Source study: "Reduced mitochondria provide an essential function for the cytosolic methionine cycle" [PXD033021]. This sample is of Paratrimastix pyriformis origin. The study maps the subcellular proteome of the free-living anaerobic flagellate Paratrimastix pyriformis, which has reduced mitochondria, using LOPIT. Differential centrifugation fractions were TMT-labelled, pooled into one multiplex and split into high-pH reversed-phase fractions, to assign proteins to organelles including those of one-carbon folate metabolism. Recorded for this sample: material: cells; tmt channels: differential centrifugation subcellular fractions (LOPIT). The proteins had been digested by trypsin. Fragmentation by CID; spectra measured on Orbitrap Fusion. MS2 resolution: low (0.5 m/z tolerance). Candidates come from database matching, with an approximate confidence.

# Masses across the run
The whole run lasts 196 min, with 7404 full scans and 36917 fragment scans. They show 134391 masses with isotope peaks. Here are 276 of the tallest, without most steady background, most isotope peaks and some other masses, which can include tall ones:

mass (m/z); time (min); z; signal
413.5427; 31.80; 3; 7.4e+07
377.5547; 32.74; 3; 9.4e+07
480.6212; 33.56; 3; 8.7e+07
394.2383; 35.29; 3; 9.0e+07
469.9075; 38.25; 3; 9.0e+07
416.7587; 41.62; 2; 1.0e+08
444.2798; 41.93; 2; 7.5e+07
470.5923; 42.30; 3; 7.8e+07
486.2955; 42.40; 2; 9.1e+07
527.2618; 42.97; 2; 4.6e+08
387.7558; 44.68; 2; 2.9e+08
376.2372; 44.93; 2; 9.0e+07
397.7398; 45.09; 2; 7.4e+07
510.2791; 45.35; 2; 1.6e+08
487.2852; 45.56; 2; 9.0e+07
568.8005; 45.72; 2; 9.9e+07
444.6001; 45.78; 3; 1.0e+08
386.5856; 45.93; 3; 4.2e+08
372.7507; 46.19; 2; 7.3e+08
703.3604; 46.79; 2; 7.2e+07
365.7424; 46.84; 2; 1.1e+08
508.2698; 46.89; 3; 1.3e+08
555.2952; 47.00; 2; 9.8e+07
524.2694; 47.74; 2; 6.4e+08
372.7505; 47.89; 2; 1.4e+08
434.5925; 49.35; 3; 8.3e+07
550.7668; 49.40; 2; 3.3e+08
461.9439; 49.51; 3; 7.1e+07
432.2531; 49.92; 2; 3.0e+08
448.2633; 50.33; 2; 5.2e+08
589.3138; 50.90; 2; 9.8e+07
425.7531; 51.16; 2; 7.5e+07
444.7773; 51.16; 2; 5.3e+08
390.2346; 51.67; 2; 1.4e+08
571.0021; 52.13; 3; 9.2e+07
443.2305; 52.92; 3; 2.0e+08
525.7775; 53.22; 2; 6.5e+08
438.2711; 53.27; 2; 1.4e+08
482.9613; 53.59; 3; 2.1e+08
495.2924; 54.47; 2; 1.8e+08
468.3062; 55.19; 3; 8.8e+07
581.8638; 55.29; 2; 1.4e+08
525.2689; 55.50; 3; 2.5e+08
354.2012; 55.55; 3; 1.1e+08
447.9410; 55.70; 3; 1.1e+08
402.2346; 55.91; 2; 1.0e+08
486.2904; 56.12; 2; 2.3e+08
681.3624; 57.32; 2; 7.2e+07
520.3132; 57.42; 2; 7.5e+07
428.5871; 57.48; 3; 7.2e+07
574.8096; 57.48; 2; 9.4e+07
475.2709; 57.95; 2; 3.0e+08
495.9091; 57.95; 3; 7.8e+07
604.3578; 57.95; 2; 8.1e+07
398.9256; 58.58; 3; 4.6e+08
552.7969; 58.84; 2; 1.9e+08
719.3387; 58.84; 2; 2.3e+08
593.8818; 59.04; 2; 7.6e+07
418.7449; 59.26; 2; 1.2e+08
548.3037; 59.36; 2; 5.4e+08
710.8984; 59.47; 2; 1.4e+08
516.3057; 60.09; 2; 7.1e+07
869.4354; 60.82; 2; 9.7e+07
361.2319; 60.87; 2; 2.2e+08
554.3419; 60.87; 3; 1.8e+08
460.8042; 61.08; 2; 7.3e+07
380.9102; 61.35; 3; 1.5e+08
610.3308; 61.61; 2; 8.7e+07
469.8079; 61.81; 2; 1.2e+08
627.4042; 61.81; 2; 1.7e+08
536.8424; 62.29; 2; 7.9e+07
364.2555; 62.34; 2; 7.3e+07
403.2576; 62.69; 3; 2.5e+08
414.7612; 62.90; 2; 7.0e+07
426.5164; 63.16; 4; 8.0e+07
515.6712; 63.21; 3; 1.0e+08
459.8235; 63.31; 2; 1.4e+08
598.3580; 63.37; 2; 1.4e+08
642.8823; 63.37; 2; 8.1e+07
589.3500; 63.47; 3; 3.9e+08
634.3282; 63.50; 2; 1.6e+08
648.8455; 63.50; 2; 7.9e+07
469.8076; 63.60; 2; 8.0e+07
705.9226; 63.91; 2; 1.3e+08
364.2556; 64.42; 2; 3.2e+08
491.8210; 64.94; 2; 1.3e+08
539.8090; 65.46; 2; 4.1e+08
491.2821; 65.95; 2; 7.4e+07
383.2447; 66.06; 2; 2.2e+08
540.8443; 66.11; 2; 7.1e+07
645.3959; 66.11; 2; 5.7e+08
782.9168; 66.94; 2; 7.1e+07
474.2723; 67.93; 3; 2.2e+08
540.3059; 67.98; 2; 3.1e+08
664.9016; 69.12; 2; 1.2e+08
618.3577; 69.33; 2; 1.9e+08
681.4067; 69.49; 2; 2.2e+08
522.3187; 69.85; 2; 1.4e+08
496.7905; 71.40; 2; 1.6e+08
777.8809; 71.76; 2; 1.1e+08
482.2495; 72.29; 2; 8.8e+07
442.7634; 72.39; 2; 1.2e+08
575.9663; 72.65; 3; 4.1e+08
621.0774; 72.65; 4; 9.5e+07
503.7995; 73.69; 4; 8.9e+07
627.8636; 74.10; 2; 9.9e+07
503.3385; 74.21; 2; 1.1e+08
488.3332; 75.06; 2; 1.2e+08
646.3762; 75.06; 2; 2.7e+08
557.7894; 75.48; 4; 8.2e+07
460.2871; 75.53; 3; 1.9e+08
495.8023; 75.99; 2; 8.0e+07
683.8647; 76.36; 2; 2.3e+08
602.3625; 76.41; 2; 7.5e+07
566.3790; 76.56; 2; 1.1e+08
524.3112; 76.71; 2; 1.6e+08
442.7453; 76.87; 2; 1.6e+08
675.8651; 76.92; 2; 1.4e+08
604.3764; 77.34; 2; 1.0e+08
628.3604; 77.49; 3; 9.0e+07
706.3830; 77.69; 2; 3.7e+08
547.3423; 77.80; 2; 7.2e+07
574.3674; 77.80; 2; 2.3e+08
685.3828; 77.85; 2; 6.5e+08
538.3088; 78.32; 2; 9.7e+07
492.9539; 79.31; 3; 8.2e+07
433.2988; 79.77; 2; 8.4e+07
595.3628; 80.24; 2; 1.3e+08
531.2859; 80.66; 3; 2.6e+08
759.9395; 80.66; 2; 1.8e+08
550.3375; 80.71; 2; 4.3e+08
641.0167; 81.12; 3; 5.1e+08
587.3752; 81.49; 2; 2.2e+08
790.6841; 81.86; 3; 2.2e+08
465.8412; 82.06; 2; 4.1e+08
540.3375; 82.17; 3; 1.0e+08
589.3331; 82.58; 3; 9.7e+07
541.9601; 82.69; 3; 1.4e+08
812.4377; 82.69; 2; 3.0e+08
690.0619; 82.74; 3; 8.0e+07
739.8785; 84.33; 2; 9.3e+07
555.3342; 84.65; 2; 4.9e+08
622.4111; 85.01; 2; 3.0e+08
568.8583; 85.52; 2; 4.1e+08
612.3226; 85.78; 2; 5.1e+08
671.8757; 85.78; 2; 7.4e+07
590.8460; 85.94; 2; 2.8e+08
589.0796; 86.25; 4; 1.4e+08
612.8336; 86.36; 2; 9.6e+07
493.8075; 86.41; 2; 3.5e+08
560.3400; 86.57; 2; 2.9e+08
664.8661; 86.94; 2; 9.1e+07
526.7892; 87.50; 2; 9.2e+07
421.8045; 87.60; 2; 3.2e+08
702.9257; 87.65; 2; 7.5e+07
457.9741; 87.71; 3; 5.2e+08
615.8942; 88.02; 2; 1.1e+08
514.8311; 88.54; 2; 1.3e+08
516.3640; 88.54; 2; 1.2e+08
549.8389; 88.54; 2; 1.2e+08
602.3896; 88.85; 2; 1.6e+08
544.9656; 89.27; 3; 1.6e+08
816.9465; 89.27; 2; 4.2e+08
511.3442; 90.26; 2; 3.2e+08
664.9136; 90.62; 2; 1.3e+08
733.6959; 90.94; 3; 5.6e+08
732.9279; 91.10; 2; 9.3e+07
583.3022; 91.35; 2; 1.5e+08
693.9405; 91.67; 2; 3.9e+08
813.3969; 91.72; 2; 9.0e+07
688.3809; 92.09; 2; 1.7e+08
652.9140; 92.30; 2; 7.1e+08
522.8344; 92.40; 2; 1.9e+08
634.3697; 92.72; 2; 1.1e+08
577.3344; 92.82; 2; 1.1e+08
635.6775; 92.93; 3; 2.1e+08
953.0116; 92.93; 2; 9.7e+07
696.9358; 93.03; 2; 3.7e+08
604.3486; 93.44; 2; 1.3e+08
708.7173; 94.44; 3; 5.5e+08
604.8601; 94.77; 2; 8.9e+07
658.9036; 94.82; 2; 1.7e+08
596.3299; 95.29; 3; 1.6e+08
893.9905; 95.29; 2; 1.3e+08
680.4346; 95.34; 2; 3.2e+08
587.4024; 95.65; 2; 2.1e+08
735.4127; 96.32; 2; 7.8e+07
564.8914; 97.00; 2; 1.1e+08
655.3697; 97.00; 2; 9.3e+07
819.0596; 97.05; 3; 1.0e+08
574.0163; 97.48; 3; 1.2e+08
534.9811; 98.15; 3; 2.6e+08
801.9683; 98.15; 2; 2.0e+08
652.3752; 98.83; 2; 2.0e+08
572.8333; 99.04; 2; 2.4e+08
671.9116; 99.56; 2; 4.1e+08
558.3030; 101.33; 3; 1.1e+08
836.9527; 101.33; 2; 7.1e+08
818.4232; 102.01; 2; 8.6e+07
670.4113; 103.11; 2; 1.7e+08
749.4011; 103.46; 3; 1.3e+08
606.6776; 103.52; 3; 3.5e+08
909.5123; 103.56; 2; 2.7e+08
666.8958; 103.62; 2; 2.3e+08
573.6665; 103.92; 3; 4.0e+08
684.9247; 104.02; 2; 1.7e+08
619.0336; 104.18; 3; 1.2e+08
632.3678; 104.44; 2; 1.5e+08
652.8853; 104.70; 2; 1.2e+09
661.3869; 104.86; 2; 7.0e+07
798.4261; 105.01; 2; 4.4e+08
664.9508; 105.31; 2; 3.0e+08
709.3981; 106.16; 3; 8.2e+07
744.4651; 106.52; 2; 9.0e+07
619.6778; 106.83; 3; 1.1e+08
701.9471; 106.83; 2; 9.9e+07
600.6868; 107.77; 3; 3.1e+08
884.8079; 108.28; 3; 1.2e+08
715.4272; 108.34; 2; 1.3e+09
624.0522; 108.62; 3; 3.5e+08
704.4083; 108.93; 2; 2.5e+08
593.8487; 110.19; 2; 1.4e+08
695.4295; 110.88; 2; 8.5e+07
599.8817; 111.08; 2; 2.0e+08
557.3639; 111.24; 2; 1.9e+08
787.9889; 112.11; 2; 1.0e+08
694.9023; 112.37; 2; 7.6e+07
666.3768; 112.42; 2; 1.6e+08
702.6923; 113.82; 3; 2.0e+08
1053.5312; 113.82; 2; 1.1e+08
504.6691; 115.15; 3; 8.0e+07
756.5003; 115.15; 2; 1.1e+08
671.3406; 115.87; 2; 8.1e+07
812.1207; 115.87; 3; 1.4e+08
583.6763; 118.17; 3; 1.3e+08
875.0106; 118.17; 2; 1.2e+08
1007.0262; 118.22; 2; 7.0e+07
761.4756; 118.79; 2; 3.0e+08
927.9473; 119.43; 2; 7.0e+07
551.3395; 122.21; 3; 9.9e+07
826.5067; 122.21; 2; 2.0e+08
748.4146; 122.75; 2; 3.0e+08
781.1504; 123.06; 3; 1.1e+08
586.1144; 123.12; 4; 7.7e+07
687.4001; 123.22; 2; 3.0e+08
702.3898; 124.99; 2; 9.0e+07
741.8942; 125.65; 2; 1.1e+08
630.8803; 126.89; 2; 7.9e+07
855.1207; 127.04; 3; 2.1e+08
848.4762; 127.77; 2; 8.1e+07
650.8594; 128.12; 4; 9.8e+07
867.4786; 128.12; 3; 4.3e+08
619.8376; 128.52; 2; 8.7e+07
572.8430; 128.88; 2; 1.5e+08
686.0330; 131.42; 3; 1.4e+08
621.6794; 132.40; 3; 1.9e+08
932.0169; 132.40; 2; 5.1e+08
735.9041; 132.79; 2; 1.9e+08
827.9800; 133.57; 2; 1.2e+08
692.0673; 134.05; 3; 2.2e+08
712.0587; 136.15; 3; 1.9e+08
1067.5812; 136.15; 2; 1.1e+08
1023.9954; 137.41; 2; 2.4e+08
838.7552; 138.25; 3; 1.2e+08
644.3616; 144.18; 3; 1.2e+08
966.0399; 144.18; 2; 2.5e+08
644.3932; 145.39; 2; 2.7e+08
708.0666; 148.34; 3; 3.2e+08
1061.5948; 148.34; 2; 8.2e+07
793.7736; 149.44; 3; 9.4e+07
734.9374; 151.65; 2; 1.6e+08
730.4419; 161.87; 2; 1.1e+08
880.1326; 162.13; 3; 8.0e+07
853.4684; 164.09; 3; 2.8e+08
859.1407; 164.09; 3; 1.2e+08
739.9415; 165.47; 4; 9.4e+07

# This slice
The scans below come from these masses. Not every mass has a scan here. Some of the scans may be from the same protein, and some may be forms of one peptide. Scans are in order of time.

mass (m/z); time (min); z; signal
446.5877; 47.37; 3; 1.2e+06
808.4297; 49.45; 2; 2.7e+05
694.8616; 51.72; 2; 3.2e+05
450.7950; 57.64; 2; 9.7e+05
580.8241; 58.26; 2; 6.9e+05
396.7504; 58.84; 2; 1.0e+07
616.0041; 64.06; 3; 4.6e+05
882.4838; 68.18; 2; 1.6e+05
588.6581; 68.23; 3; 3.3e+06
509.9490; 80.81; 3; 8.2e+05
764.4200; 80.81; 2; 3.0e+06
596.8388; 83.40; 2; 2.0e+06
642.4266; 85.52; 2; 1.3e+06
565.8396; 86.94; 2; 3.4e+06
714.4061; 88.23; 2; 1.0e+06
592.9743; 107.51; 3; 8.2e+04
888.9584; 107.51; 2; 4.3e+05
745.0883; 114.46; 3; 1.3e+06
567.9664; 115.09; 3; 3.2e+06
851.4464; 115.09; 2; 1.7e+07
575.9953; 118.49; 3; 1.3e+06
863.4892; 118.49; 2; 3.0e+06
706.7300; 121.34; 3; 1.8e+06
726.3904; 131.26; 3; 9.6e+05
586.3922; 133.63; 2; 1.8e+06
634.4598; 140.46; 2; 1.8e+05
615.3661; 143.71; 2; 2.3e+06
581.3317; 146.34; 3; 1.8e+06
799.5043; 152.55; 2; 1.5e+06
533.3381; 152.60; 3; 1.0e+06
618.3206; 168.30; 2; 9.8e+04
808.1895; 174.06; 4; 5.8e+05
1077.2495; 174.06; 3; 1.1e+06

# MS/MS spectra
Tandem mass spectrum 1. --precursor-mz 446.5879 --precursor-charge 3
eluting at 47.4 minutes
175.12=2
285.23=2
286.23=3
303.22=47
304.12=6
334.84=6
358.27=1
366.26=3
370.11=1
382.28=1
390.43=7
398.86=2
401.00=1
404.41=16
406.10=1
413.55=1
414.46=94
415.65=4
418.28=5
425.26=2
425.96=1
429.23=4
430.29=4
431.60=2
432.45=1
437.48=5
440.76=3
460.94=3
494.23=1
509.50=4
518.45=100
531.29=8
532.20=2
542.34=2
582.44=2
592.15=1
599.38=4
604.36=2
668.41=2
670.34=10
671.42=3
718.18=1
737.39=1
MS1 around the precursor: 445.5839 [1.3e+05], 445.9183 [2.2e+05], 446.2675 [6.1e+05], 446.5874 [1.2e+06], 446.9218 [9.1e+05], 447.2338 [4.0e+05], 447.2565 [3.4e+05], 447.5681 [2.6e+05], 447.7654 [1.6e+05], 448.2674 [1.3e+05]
Peptide matches:
#1 [TMT6plex]-QALGAHLDQR | 0.99
Matched peaks: 175.12: y1, 286.23: y2-NH3, 303.22: y2, 334.84: y5++, 404.41: b6++, 418.28: y3, 429.23: b2, 460.94: b7++, 518.45: b8++, 531.29: y4, 532.20: y4 iso1, 542.34: b3, 599.38: b4, 668.41: y5, 670.34: b5, 671.42: b5 iso1

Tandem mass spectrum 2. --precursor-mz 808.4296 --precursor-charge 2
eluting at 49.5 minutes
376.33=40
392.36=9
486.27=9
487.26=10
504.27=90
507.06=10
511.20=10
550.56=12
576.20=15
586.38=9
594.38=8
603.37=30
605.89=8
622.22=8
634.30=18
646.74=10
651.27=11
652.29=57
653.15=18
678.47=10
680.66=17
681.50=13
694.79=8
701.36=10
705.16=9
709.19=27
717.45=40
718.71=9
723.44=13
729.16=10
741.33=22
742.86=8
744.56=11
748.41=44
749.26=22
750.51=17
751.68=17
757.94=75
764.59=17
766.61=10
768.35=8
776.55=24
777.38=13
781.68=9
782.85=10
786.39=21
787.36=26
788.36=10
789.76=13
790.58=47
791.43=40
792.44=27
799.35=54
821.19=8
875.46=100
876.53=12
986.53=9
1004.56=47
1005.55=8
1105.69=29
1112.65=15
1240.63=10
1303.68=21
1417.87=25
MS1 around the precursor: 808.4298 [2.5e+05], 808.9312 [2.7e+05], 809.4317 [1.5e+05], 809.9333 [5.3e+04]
Peptide matches:
#1 TPGGPTTEASNVQK[TMT6plex] | 0.99
Matched peaks: 376.33: y1, 486.27: y2-H2O, 487.26: y2-NH3, 504.27: y2, 511.20: b6, 586.38: y3-NH3, 603.37: y3, 652.29: y10++, 717.45: y4, 741.33: b8, 757.94: y13++, 799.35: precursor-H2O++, 875.46: y6, 876.53: y6 iso1, 986.53: y7-H2O, 1004.56: y7, 1005.55: y7 iso1, 1105.69: y8, 1112.65: b12, 1240.63: b13, 1303.68: y10, 1417.87: y12

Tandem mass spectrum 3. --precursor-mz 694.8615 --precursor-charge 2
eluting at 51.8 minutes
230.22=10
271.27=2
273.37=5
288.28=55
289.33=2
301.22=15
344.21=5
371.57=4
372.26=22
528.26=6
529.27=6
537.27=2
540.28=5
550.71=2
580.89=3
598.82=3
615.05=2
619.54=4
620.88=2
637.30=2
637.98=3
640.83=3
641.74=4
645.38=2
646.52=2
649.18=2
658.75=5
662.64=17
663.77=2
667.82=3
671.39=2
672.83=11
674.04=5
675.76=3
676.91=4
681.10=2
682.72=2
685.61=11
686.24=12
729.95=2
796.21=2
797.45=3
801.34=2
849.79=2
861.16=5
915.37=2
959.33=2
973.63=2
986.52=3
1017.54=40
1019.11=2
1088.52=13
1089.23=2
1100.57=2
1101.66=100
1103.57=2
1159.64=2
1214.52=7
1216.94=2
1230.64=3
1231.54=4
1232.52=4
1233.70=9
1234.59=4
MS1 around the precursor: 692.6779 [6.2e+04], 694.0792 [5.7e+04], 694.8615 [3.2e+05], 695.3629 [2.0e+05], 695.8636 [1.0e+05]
Peptide matches:
#1 [TMT6plex]-AAPATC[Carbamidomethyl]NADLR | 0.99
Matched peaks: 271.27: y2-NH3, 273.37: a1, 288.28: y2, 301.22: b1, 344.21: a2, 372.26: b2, 540.28: b4, 685.61: precursor-H2O++, 801.34: b6, 915.37: b7, 986.52: b8, 1017.54: y9, 1088.52: y10, 1101.66: b9, 1214.52: b10

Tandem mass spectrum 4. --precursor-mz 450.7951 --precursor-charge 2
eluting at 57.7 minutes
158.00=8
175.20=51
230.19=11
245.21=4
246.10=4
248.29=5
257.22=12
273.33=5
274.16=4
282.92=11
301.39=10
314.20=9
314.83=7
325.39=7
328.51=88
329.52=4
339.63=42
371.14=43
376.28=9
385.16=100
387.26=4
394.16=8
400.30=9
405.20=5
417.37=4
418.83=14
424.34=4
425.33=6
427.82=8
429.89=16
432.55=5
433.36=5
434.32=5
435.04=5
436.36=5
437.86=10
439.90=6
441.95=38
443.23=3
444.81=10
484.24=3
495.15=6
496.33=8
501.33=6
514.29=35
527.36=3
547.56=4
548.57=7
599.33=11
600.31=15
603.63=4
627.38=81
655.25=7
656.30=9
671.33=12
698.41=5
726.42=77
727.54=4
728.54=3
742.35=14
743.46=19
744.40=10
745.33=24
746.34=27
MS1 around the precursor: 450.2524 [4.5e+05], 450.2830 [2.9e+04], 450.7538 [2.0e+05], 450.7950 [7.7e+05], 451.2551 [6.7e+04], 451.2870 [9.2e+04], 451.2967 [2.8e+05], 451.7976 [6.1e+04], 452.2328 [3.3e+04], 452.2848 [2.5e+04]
Peptide matches:
#1 [TMT6plex]-AVGGLVR | 0.55
Matched peaks: 158.00: y1-NH3, 175.20: y1, 257.22: y2-NH3, 274.16: y2, 387.26: y3, 400.30: b2, 441.95: precursor-H2O++, 484.24: y5-NH3, 496.33: b4-H2O, 501.33: y5, 514.29: b4, 600.31: y6, 627.38: b5, 698.41: a6, 726.42: b6, 727.54: b6 iso1

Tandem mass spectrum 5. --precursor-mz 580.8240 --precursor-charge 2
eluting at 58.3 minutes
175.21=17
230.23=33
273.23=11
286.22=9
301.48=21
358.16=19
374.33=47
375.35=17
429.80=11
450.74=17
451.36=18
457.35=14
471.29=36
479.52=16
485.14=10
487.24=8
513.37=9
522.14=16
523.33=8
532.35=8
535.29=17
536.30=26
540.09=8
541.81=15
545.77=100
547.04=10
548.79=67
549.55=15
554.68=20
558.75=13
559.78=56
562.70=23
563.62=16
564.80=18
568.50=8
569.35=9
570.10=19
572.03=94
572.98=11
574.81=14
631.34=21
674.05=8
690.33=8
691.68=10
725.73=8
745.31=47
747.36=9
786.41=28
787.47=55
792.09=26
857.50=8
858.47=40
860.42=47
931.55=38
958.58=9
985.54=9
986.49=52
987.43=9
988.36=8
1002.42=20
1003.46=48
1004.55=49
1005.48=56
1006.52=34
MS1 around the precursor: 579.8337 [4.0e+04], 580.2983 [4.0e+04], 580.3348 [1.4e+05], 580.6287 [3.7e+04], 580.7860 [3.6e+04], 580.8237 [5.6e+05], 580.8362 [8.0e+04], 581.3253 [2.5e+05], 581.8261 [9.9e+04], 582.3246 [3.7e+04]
Peptide matches:
#1 [TMT6plex]-AGLC[Carbamidomethyl]NLQR | 0.99
Matched peaks: 175.21: y1, 273.23: a1, 358.16: b2, 471.29: b3, 572.03: precursor-H2O++, 631.34: b4, 690.33: y5, 745.31: b5, 786.41: y6-NH3, 858.47: b6, 860.42: y7, 986.49: b7, 987.43: b7 iso1

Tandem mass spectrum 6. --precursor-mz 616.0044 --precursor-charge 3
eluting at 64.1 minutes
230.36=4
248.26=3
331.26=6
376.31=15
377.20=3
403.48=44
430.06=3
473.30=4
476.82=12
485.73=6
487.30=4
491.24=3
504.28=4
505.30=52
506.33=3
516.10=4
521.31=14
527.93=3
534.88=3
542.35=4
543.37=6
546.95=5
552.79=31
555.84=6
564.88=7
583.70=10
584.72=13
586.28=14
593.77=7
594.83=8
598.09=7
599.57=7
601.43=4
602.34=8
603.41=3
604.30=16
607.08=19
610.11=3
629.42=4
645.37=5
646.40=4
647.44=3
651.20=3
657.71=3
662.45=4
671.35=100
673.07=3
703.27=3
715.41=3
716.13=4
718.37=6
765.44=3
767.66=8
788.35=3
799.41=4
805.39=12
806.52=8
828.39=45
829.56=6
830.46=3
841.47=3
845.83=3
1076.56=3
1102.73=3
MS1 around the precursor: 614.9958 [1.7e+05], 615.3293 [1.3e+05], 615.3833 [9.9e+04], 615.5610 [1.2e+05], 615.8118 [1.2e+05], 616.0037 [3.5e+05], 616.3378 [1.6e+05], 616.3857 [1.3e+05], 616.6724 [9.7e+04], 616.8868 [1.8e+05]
Peptide matches:
#1 [TMT6plex]-TPGGPTTEASNVQ[Deamidated]K[TMT6plex] | 0.95
Matched peaks: 331.26: b1, 376.31: y1, 377.20: y1 iso1, 403.48: y5++, 476.82: b8-H2O++, 487.30: y2-H2O, 505.30: y2, 506.33: y2 iso1, 521.31: b9++, 542.35: b4, 586.28: y3-H2O, 604.30: y3 or y9++, 671.35: b12++, 718.37: y4, 805.39: y5, 806.52: y5 iso1, 841.47: b7

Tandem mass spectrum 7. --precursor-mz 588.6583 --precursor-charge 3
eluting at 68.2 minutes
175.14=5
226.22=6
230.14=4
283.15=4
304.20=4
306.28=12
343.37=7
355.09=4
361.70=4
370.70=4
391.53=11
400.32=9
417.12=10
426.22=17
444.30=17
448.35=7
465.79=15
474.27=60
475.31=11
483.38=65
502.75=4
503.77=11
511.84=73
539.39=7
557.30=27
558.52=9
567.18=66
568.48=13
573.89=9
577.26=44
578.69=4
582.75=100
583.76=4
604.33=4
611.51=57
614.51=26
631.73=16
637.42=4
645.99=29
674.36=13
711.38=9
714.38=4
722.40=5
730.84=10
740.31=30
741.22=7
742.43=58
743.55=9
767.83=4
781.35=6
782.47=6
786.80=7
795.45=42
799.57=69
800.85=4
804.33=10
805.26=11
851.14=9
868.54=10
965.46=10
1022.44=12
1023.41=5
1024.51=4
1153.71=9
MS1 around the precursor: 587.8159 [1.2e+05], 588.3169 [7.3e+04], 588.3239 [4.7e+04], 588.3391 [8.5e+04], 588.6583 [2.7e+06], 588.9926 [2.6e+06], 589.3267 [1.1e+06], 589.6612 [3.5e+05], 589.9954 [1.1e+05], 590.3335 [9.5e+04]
Peptide matches:
#1 [TMT6plex]-ITIGQGPQEHGLER | 0.99
Matched peaks: 175.14: y1, 304.20: y2, 306.28: y5++, 343.37: b1, 370.70: y6++, 400.32: b6++ or y3-NH3, 417.12: y3, 444.30: b2, 474.27: y4, 475.31: y4 iso1, 483.38: y8++, 502.75: y9-H2O++, 511.84: y9++, 539.39: b3-H2O, 557.30: b3, 568.48: b9-H2O++, 577.26: b9++, 582.75: precursor-H2O+++, 604.33: y11++, 611.51: y5, 614.51: b4, 645.99: b10++, 674.36: b11++, 711.38: y13++, 730.84: b12++, 740.31: y6, 741.22: y6 iso1, 742.43: b5, 743.55: b5 iso1, 795.45: b13++, 799.57: b6, 868.54: y7, 965.46: y8, 1022.44: y9, 1023.41: y9 iso1, 1153.71: b9

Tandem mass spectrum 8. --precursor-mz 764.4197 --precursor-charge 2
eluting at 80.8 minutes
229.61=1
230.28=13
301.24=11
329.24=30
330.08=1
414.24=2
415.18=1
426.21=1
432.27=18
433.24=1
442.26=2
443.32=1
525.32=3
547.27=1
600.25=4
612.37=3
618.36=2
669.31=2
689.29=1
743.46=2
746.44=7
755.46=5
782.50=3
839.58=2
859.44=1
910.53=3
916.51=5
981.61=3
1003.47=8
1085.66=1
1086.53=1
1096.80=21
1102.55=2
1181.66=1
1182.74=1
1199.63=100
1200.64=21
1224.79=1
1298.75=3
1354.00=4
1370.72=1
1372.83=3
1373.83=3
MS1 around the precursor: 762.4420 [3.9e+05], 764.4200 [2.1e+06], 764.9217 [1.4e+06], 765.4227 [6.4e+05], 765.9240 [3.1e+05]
Peptide matches:
#1 [TMT6plex]-VPVSGLGAADQER | 0.99
Matched peaks: 301.24: a1, 329.24: b1, 432.27: y3, 433.24: y3 iso1, 525.32: b3, 547.27: y4, 612.37: b4, 618.36: y5, 746.44: y7, 755.46: precursor-H2O++, 782.50: b6, 839.58: b7, 910.53: b8, 916.51: y9, 981.61: b9, 1003.47: y10, 1096.80: b10, 1181.66: y12-H2O, 1182.74: y12-H2O iso1, 1199.63: y12, 1200.64: y12 iso1

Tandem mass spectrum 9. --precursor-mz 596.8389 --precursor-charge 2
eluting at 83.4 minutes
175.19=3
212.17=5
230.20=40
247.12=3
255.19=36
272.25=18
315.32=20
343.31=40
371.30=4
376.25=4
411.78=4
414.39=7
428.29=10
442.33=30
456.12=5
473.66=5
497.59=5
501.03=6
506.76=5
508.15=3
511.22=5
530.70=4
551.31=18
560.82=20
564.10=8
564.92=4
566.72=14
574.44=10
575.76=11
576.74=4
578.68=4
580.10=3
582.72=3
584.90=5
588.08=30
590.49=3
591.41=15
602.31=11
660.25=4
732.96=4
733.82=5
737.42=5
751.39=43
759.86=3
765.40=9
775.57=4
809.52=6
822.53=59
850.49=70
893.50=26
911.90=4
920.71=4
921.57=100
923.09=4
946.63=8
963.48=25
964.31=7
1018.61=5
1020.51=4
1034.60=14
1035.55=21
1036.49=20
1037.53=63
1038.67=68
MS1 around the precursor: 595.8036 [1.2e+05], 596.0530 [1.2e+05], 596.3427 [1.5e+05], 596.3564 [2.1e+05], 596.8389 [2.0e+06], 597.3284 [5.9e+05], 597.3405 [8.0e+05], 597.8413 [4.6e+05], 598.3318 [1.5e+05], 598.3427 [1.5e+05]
Peptide matches:
#1 [TMT6plex]-LVC[Carbamidomethyl]YGVPR | 0.99
Matched peaks: 175.19: y1, 255.19: y2-NH3, 272.25: y2, 315.32: a1, 343.31: b1, 371.30: y3, 376.25: y6++, 414.39: a2, 428.29: y4, 442.33: b2, 574.44: a3, 588.08: precursor-H2O++, 591.41: y5, 602.31: b3, 751.39: y6, 765.40: b4, 822.53: b5, 850.49: y7, 921.57: b6, 1018.61: b7

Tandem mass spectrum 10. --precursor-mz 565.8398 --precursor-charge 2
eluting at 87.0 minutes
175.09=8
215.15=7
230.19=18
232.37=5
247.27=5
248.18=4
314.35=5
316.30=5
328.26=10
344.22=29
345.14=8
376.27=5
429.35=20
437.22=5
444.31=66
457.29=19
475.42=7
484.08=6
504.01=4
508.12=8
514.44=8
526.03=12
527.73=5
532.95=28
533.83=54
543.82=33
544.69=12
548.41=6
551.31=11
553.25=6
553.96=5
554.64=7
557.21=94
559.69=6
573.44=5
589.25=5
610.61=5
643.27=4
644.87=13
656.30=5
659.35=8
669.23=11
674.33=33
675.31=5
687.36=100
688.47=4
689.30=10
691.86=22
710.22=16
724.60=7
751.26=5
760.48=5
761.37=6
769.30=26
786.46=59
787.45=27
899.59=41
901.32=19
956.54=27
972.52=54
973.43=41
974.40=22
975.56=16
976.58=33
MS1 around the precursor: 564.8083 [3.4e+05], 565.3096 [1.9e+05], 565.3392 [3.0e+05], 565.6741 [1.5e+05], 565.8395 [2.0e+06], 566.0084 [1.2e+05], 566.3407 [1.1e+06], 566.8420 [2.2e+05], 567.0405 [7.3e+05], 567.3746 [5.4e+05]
Peptide matches:
#1 [TMT6plex]-NITEVLGR | 0.99
Matched peaks: 175.09: y1, 215.15: y2-NH3, 316.30: a1, 328.26: y3-NH3, 344.22: b1, 429.35: a2, 444.31: y4, 457.29: b2, 557.21: precursor-H2O++, 573.44: y5, 656.30: y6-H2O, 659.35: a4, 674.33: y6, 675.31: y6 iso1, 687.36: b4, 688.47: b4 iso1, 786.46: b5, 787.45: y7, 899.59: b6, 956.54: b7

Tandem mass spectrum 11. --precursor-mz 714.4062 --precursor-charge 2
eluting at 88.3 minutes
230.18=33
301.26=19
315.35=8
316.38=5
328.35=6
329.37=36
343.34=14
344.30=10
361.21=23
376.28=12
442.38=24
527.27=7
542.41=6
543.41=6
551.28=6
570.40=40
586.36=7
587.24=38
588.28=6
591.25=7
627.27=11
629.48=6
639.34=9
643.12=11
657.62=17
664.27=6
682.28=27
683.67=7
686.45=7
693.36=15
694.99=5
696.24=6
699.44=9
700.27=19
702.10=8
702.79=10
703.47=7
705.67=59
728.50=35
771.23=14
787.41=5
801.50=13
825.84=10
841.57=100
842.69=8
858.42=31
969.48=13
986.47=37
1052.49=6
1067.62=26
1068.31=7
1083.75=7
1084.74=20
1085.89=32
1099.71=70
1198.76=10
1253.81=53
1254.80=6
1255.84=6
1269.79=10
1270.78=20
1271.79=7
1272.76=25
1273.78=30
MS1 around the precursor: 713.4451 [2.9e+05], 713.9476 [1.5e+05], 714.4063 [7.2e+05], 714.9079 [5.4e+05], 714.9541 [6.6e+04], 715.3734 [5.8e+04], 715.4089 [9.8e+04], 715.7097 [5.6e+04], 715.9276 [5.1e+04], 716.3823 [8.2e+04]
Peptide matches:
#1 [TMT6plex]-VLQSALPEADR | 0.99
Matched peaks: 301.26: a1, 329.37: b1, 361.21: y3, 442.38: b2, 542.41: a3, 570.40: b3, 587.24: y5, 588.28: y5 iso1, 629.48: a4, 639.34: b4-H2O, 657.62: b4, 682.28: y6-H2O, 700.27: y6, 705.67: precursor-H2O++, 728.50: b5, 841.57: b6, 842.69: b6 iso1, 858.42: y8, 969.48: y9-NH3, 986.47: y9, 1067.62: b8, 1099.71: y10, 1253.81: b10, 1254.80: b10 iso1

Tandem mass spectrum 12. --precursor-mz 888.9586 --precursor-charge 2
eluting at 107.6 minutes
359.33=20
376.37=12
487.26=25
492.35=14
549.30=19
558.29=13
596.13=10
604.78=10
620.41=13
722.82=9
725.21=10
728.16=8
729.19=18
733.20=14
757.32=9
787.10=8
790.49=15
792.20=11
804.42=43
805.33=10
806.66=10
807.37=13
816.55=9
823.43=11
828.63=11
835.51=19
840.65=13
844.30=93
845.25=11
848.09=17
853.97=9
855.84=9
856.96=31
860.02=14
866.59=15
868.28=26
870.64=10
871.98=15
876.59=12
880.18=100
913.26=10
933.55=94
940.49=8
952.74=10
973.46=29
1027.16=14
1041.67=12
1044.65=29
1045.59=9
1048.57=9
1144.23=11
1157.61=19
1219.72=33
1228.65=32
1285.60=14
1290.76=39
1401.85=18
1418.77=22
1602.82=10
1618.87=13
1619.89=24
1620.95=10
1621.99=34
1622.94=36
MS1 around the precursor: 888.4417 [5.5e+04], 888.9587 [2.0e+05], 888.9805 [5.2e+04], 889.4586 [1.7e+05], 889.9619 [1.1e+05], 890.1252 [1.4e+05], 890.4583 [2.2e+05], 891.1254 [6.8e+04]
Peptide matches:
#1 [TMT6plex]-EQAGNDEALAGFLGR | 0.99
Matched peaks: 359.33: b1, 487.26: b2, 492.35: y4, 549.30: y5, 558.29: b3, 620.41: y6, 729.19: b5, 804.42: y8, 805.33: y8 iso1, 816.55: a6, 844.30: b6, 845.25: b6 iso1, 880.18: precursor-H2O++, 933.55: y9, 973.46: b7, 1044.65: b8, 1045.59: b8 iso1, 1048.57: y10, 1157.61: b9, 1219.72: y12, 1228.65: b10, 1285.60: b11, 1290.76: y13, 1418.77: y14, 1602.82: b14

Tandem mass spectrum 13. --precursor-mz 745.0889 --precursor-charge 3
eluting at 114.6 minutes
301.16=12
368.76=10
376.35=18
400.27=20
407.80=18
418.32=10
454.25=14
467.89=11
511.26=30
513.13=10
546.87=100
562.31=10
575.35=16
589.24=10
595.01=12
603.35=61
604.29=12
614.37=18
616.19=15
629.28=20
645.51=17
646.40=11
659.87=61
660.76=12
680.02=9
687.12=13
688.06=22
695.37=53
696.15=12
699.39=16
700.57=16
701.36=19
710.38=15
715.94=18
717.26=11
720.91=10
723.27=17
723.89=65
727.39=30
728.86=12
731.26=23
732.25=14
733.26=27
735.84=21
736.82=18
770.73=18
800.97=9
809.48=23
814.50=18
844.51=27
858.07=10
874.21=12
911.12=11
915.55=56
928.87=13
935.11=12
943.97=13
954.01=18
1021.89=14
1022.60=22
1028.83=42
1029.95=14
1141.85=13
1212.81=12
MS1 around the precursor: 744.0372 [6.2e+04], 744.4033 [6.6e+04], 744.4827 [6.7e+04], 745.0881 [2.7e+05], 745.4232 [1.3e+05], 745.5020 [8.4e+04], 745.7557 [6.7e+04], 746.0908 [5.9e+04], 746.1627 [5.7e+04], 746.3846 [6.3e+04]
Peptide matches:
#1 [TMT6plex]-EQIVAHNALLALDEQALR | 0.99
Matched peaks: 546.87: b8++, 603.35: b9++, 659.87: b10++, 695.37: b11++, 699.39: b4, 731.26: y6, 732.25: y6 iso1, 809.48: b13++, 844.51: y7, 874.21: y16++ or b14++, 915.55: y8, 1028.83: y9, 1029.95: y9 iso1, 1141.85: y10, 1212.81: y11

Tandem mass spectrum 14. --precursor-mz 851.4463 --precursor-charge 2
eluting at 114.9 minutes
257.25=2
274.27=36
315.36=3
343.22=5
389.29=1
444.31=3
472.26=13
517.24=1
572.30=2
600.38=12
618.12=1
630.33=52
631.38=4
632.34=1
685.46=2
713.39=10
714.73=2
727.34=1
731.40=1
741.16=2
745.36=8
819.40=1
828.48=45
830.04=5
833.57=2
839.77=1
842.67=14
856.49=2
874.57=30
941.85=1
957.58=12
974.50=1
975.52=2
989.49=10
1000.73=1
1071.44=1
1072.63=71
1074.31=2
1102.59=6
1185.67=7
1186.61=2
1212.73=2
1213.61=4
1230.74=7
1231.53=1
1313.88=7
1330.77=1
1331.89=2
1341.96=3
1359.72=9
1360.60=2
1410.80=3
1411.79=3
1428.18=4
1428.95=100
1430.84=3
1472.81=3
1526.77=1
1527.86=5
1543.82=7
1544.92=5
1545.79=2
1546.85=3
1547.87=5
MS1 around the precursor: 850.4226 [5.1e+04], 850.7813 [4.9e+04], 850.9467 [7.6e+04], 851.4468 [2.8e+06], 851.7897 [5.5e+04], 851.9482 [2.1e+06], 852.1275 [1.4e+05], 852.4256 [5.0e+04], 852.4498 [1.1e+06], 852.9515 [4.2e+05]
Peptide matches:
#1 [TMT6plex]-LEQLDEDLQDVR | 0.99
Matched peaks: 274.27: y2, 315.36: a1, 343.22: b1, 389.29: y3, 444.31: a2, 472.26: b2, 572.30: a3, 600.38: b3, 630.33: y5, 631.38: y5 iso1, 713.39: b4, 745.36: y6, 828.48: b5, 842.67: precursor-H2O++, 856.49: y7-H2O, 874.57: y7, 957.58: b6, 989.49: y8, 1072.63: b7, 1102.59: y9, 1185.67: b8, 1186.61: b8 iso1, 1213.61: y10-NH3, 1230.74: y10, 1313.88: b9, 1359.72: y11, 1360.60: y11 iso1, 1410.80: b10-H2O, 1411.79: b10-NH3, 1428.95: b10, 1527.86: b11

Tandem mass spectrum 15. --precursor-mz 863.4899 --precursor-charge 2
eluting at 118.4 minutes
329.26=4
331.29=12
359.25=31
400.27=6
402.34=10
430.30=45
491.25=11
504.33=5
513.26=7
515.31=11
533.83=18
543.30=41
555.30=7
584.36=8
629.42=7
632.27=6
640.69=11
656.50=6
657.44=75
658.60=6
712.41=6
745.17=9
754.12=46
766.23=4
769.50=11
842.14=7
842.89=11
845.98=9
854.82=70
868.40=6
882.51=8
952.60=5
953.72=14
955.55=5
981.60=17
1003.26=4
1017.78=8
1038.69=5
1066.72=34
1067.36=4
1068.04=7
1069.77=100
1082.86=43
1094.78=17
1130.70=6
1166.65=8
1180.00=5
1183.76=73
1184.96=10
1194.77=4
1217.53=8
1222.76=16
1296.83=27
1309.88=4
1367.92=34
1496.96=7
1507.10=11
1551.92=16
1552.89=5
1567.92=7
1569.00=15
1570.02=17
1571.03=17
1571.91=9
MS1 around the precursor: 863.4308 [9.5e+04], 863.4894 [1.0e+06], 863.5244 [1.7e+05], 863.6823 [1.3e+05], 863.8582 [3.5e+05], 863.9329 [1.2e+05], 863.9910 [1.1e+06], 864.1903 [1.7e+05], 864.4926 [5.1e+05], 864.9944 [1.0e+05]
Peptide matches:
#1 [TMT6plex]-EAINPNLLQSLER | 0.99
Matched peaks: 331.29: a1, 359.25: b1, 400.27: y3-NH3, 402.34: a2, 430.30: b2, 504.33: y4, 515.31: a3, 543.30: b3, 629.42: a4, 632.27: y5, 657.44: b4, 658.60: b4 iso1, 854.82: precursor-H2O++, 868.40: b6, 955.55: y8-NH3, 981.60: b7, 1066.72: a8, 1069.77: y9, 1094.78: b8, 1166.65: y10-NH3, 1183.76: y10, 1184.96: y10 iso1, 1194.77: a9, 1222.76: b9, 1296.83: y11, 1309.88: b10, 1367.92: y12, 1551.92: b12, 1552.89: b12 iso1

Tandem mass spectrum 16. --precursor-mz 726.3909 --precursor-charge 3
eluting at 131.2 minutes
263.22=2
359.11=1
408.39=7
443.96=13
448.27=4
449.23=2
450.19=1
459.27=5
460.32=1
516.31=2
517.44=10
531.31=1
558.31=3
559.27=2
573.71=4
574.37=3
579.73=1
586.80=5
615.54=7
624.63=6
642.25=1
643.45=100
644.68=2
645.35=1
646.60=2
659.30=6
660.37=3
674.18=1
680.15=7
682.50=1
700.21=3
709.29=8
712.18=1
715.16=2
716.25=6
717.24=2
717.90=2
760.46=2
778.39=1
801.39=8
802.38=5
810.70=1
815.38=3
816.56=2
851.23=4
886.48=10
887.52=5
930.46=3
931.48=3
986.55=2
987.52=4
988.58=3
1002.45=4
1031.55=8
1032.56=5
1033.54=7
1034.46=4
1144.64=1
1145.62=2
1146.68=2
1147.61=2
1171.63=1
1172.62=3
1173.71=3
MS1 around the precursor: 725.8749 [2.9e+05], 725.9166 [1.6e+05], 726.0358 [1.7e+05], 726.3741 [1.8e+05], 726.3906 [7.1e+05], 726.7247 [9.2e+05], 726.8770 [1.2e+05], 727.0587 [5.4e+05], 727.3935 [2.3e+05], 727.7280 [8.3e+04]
Peptide matches:
#1 [TMT6plex]-SVDGQVAFITEAATVFHR | 0.99
Matched peaks: 443.96: b7++, 459.27: y3, 460.32: y3 iso1, 517.44: b8++, 531.31: b3, 558.31: y4, 559.27: y4 iso1, 659.30: y5, 660.37: y5 iso1, 801.39: y7, 802.38: y7 iso1, 886.48: b7, 887.52: b7 iso1, 930.46: y8, 1031.55: y9, 1032.56: y9 iso1, 1033.54: b8, 1034.46: b8 iso1, 1144.64: y10, 1146.68: b9, 1147.61: b9 iso1

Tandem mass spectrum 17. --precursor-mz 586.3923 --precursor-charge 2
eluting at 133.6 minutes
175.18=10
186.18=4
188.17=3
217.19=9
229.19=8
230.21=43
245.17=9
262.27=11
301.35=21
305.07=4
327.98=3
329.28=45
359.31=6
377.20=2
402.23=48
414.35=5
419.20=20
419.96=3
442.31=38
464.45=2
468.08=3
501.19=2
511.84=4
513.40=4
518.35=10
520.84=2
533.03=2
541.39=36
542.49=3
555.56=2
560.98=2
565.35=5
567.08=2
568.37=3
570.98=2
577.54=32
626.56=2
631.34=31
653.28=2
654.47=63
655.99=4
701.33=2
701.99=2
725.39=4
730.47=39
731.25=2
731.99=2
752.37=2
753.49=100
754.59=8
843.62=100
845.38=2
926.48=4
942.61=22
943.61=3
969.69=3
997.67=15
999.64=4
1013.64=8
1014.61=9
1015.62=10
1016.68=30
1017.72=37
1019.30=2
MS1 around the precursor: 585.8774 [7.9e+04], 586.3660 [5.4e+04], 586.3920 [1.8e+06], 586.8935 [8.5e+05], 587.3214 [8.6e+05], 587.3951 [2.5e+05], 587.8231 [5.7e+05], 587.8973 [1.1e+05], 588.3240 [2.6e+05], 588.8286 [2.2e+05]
Peptide matches:
#1 [TMT6plex]-VLVLVPFR | 0.99
Matched peaks: 175.18: y1, 301.35: a1, 305.07: y2-NH3, 329.28: b1, 402.23: y3-NH3, 414.35: a2, 419.20: y3, 442.31: b2, 501.19: y4-NH3, 513.40: a3, 518.35: y4, 541.39: b3, 542.49: b3 iso1, 577.54: precursor-H2O++, 626.56: a4, 631.34: y5, 654.47: b4, 730.47: y6, 753.49: b5, 754.59: b5 iso1, 843.62: y7, 969.69: a7, 997.67: b7

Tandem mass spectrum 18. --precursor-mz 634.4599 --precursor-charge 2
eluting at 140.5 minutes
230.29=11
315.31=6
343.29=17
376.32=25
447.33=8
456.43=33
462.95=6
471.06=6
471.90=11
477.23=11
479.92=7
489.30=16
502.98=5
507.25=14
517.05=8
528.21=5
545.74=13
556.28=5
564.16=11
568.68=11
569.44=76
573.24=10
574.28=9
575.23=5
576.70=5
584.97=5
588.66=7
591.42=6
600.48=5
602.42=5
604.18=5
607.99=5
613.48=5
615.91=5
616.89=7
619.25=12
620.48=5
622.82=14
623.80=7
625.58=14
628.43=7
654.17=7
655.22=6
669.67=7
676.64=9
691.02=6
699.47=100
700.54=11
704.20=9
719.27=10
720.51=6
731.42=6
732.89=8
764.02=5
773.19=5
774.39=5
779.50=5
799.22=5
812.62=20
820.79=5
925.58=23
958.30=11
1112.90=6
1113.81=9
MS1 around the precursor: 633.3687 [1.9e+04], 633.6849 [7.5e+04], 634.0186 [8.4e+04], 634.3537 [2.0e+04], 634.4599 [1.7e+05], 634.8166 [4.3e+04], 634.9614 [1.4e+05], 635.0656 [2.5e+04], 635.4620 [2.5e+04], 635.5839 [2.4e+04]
Peptide matches:
#1 [TMT6plex]-ILLLPLK[TMT6plex] | 0.85
Matched peaks: 315.31: a1, 343.29: b1, 376.32: y1, 456.43: b2, 489.30: y2, 569.44: b3, 625.58: precursor-H2O++, 699.47: y4, 700.54: y4 iso1, 779.50: b5, 812.62: y5, 925.58: y6

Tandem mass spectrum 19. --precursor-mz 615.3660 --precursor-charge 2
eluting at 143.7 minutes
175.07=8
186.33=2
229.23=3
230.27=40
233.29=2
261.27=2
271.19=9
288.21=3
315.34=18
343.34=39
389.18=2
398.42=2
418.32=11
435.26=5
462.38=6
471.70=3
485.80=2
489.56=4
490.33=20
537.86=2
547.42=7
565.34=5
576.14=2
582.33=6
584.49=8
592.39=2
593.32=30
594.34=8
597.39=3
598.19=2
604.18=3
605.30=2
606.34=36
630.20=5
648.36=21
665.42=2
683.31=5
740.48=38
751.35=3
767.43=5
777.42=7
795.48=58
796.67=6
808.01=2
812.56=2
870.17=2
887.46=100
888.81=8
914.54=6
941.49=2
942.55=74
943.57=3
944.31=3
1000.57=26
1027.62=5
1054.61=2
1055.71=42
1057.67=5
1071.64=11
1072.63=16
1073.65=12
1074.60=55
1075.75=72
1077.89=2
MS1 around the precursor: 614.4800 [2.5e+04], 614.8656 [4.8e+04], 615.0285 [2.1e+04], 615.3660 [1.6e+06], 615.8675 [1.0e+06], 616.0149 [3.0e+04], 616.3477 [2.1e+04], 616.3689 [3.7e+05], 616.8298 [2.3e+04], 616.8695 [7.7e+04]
Peptide matches:
#1 [TMT6plex]-LFGTFFLR | 0.99
Matched peaks: 175.07: y1, 271.19: y2-NH3, 288.21: y2, 315.34: a1, 343.34: b1, 418.32: y3-NH3, 435.26: y3, 462.38: a2, 490.33: b2, 547.42: b3, 565.34: y4-NH3, 582.33: y4, 606.34: precursor-H2O++, 648.36: b4, 665.42: y5-H2O, 683.31: y5, 740.48: y6, 777.42: b5-H2O, 795.48: b5, 796.67: b5 iso1, 887.46: y7, 914.54: a6, 942.55: b6, 943.57: b6 iso1, 1027.62: a7, 1055.71: b7

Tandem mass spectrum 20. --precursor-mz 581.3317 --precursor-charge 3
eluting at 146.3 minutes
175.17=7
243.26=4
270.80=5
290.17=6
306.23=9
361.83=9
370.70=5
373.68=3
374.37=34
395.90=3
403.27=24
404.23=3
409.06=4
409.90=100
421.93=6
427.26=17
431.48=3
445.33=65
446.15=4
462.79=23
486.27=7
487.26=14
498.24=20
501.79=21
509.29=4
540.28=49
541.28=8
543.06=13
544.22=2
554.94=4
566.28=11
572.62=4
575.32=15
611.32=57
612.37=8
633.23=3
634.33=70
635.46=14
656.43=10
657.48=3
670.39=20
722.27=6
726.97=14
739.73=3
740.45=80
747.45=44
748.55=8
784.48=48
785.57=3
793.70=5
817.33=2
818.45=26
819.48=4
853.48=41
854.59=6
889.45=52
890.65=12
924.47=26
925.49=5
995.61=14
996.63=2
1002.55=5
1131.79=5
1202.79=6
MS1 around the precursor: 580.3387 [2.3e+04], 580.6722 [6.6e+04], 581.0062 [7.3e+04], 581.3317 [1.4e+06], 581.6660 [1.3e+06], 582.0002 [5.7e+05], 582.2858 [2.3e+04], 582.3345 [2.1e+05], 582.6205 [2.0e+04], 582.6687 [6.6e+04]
Peptide matches:
#1 [TMT6plex]-VSAFIAALEAHLDR | 0.99
Matched peaks: 175.17: y1, 270.80: y4++, 290.17: y2, 306.23: y5++, 370.70: y6++, 374.37: b5++, 403.27: y3, 404.23: y3 iso1, 409.90: b6++, 427.26: y7++, 445.33: b7++, 462.79: y8++, 487.26: b3, 498.24: y9++, 501.79: b8++, 540.28: y4, 541.28: y4 iso1, 554.94: y10++, 566.28: b9++, 575.32: precursor-H2O+++, 611.32: y5, 612.37: y5 iso1, 634.33: b4, 635.46: b4 iso1, 670.39: b11++, 722.27: y6-H2O, 726.97: b12++, 740.45: y6, 747.45: b5, 748.55: b5 iso1, 784.48: b13++, 818.45: b6, 819.48: b6 iso1, 853.48: y7, 854.59: y7 iso1, 889.45: b7, 890.65: b7 iso1, 924.47: y8, 925.49: y8 iso1, 995.61: y9, 996.63: y9 iso1, 1002.55: b8, 1131.79: b9, 1202.79: b10

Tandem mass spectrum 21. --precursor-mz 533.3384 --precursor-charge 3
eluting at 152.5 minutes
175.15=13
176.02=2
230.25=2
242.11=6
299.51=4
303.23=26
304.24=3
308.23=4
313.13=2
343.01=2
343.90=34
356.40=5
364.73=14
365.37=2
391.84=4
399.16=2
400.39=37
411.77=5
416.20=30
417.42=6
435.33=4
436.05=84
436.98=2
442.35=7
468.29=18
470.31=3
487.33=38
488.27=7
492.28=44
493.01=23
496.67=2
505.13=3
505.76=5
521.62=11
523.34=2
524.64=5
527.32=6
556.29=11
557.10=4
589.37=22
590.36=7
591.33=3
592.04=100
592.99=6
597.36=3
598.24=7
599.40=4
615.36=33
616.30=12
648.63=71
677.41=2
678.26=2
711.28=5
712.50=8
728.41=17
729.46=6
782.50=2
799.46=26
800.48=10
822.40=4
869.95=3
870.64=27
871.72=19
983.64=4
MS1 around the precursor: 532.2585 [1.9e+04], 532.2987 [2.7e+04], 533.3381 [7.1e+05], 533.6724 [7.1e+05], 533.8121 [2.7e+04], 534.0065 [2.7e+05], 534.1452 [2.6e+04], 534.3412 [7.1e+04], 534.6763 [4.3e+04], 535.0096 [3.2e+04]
Peptide matches:
#1 [TMT6plex]-LVFPLALQALQR | 0.99
Matched peaks: 175.15: y1, 303.23: y2, 343.90: b4++, 364.73: y6++, 400.39: y7++, 416.20: y3, 436.05: b6++, 442.35: b2, 470.31: y4-NH3, 487.33: y4, 488.27: y4 iso1, 492.28: b7++, 556.29: b8++, 589.37: b3, 590.36: b3 iso1, 592.04: b9++, 597.36: y5-H2O, 615.36: y5, 616.30: y5 iso1, 648.63: b10++, 712.50: b11++, 728.41: y6, 729.46: y6 iso1, 799.46: y7 or b5, 870.64: b6, 983.64: b7

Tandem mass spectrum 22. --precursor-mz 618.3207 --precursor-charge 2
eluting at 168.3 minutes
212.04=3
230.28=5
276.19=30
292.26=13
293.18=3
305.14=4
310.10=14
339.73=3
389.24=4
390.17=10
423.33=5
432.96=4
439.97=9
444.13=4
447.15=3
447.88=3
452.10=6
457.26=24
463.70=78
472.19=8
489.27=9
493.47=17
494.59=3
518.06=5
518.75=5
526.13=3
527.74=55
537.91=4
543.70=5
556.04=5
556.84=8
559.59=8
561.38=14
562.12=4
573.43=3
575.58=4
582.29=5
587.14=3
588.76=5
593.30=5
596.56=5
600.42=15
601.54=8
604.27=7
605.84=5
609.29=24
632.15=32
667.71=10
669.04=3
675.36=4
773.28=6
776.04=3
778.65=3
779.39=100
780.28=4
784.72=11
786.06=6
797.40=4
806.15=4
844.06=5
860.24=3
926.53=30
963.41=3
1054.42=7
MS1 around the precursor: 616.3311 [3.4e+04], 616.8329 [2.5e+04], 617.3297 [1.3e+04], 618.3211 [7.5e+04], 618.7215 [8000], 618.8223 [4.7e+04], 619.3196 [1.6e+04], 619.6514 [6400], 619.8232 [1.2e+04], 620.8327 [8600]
Peptide matches:
#1 [TMT6plex]-SLMAFFQY | 0.99
Matched peaks: 292.26: y2-H2O, 310.10: y2, 457.26: y3, 561.38: b3, 587.14: y4-NH3, 609.29: precursor-H2O++, 632.15: b4, 675.36: y5, 779.39: b5, 780.28: b5 iso1, 926.53: b6, 1054.42: b7

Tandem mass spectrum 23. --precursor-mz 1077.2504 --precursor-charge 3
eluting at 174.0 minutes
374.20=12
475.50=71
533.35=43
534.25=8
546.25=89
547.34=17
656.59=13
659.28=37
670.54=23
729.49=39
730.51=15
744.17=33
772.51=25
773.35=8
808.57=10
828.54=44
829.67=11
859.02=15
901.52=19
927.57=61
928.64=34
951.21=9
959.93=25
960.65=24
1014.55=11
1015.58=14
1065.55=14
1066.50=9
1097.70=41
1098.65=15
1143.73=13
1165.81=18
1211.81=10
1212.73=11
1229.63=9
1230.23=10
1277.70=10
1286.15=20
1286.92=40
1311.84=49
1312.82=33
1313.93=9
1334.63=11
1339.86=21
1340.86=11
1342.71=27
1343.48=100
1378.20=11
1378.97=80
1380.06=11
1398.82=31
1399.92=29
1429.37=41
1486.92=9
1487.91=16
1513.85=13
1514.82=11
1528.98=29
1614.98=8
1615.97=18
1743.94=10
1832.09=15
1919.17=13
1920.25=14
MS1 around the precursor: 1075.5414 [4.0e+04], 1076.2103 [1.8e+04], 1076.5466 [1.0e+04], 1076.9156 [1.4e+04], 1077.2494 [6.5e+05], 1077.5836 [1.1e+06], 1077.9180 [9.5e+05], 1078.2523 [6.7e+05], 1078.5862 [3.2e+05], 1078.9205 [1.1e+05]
Peptide matches:
#1 [TMT6plex]-FGVPVVVGINQFETDSPAELELLATQAR | 0.99
Matched peaks: 374.20: y3, 533.35: b3, 534.25: b3 iso1, 546.25: y5, 547.34: y5 iso1, 656.59: y12++, 659.28: y6, 670.54: b11++, 729.49: b5, 730.51: b5 iso1, 744.17: b12++, 772.51: y7, 773.35: y7 iso1, 828.54: b6, 829.67: b6 iso1, 859.02: b14++, 901.52: y8, 927.57: b7, 928.64: b7 iso1, 951.21: b16-H2O++, 959.93: b16++, 1014.55: y9, 1097.70: b9, 1098.65: b9 iso1, 1143.73: y10, 1211.81: b10, 1229.63: b21++, 1286.15: b22++, 1311.84: y12, 1312.82: y12 iso1, 1339.86: b11, 1340.86: b11 iso1, 1342.71: b23++, 1378.20: b24++, 1398.82: y13, 1399.92: y13 iso1, 1486.92: b12, 1513.85: y14, 1514.82: y14 iso1, 1614.98: y15, 1615.97: b13, 1743.94: y16, 1832.09: b15, 1919.17: b16, 1920.25: b16 iso1

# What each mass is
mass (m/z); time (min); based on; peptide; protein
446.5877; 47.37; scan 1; [TMT6plex]-QALGAHLDQR; formate--tetrahydrofolate ligase (A0ABQ8UMU2)
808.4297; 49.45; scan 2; TPGGPTTEASNVQK[TMT6plex]; Phosphate transport (Pho88) (A0ABQ8UEA4)
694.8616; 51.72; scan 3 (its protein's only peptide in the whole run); [TMT6plex]-AAPATC[Carbamidomethyl]NADLR; Serine/threonine-protein phosphatase (A0ABQ8UQK4) (rests on one peptide)
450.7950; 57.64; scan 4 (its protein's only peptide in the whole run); [TMT6plex]-AVGGLVR (uncertain); C-type lectin domain-containing protein (A0ABQ8UMP1), if the peptide is right (rests on one peptide)
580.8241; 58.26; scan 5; [TMT6plex]-AGLC[Carbamidomethyl]NLQR; formate--tetrahydrofolate ligase (A0ABQ8UMU2)
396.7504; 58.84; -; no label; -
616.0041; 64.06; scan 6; [TMT6plex]-TPGGPTTEASNVQ[Deamidated]K[TMT6plex]; Phosphate transport (Pho88) (A0ABQ8UEA4)
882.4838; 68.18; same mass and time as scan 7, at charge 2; [TMT6plex]-ITIGQGPQEHGLER; formate--tetrahydrofolate ligase (A0ABQ8UMU2)
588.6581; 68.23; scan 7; [TMT6plex]-ITIGQGPQEHGLER; formate--tetrahydrofolate ligase (A0ABQ8UMU2)
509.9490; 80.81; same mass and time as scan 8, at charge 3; [TMT6plex]-VPVSGLGAADQER; U3 small nucleolar RNA-associated protein 25 (A0ABQ8UPP0)
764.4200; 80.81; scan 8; [TMT6plex]-VPVSGLGAADQER; U3 small nucleolar RNA-associated protein 25 (A0ABQ8UPP0)
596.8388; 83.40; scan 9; [TMT6plex]-LVC[Carbamidomethyl]YGVPR; U3 small nucleolar RNA-associated protein 25 (A0ABQ8UPP0)
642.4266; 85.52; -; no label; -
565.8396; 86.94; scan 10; [TMT6plex]-NITEVLGR; 25.3 kDa vesicle transport protein (A0ABQ8UT58)
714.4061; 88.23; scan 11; [TMT6plex]-VLQSALPEADR; DNA polymerase phi (A0ABQ8UJM9)
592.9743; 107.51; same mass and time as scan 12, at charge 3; [TMT6plex]-EQAGNDEALAGFLGR; Phosphate transport (Pho88) (A0ABQ8UEA4)
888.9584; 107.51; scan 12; [TMT6plex]-EQAGNDEALAGFLGR; Phosphate transport (Pho88) (A0ABQ8UEA4)
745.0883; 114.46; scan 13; [TMT6plex]-EQIVAHNALLALDEQALR; U3 small nucleolar RNA-associated protein 25 (A0ABQ8UPP0)
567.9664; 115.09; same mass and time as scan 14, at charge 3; [TMT6plex]-LEQLDEDLQDVR; 25.3 kDa vesicle transport protein (A0ABQ8UT58)
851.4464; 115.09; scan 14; [TMT6plex]-LEQLDEDLQDVR; 25.3 kDa vesicle transport protein (A0ABQ8UT58)
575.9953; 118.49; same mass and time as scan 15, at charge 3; [TMT6plex]-EAINPNLLQSLER; formate--tetrahydrofolate ligase (A0ABQ8UMU2)
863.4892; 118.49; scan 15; [TMT6plex]-EAINPNLLQSLER; formate--tetrahydrofolate ligase (A0ABQ8UMU2)
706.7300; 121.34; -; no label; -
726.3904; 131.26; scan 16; [TMT6plex]-SVDGQVAFITEAATVFHR; DNA polymerase phi (A0ABQ8UJM9)
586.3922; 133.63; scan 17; [TMT6plex]-VLVLVPFR; U3 small nucleolar RNA-associated protein 25 (A0ABQ8UPP0)
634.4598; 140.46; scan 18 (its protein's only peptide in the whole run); [TMT6plex]-ILLLPLK[TMT6plex]; Uncharacterized protein (A0ABQ8U728) (rests on one peptide)
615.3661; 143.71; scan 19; [TMT6plex]-LFGTFFLR; DNA polymerase phi (A0ABQ8UJM9)
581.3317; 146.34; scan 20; [TMT6plex]-VSAFIAALEAHLDR; DNA polymerase phi (A0ABQ8UJM9)
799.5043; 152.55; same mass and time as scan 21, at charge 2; [TMT6plex]-LVFPLALQALQR; DNA polymerase phi (A0ABQ8UJM9)
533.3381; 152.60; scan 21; [TMT6plex]-LVFPLALQALQR; DNA polymerase phi (A0ABQ8UJM9)
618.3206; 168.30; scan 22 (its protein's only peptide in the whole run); [TMT6plex]-SLMAFFQY; Uncharacterized protein (A0ABQ8UY47) (rests on one peptide)
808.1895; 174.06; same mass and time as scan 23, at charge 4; [TMT6plex]-FGVPVVVGINQFETDSPAELELLATQAR; formate--tetrahydrofolate ligase (A0ABQ8UMU2)
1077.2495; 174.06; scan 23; [TMT6plex]-FGVPVVVGINQFETDSPAELELLATQAR; formate--tetrahydrofolate ligase (A0ABQ8UMU2)

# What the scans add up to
- Scans 1, 5, 7, 15 and 23: 5 peptides of formate--tetrahydrofolate ligase (PAPYR_5307, A0ABQ8UMU2). These scans cover residues 84-93, 234-247, 307-319, 410-417 and 448-475 of its 639 residues.
- Scans 2, 6 and 12: 2 peptides of Phosphate transport (Pho88) (PAPYR_6859, A0ABQ8UEA4). These scans cover residues 671-685 and 899-912 of its 1016 residues.
- Scans 8, 9, 13 and 17: 4 peptides of U3 small nucleolar RNA-associated protein 25 (PAPYR_2602, A0ABQ8UPP0). These scans cover residues 253-270, 393-400, 632-644 and 896-903 of its 1003 residues.
- Scans 10 and 14: 2 peptides of 25.3 kDa vesicle transport protein (PAPYR_937, A0ABQ8UT58). These scans cover residues 133-144 and 150-157 of its 215 residues.
- Scans 11, 16, 19, 20 and 21: 5 peptides of DNA polymerase phi (PAPYR_5822, A0ABQ8UJM9). These scans cover residues 365-378, 813-830, 945-952, 1062-1073 and 1168-1178 of its 1411 residues.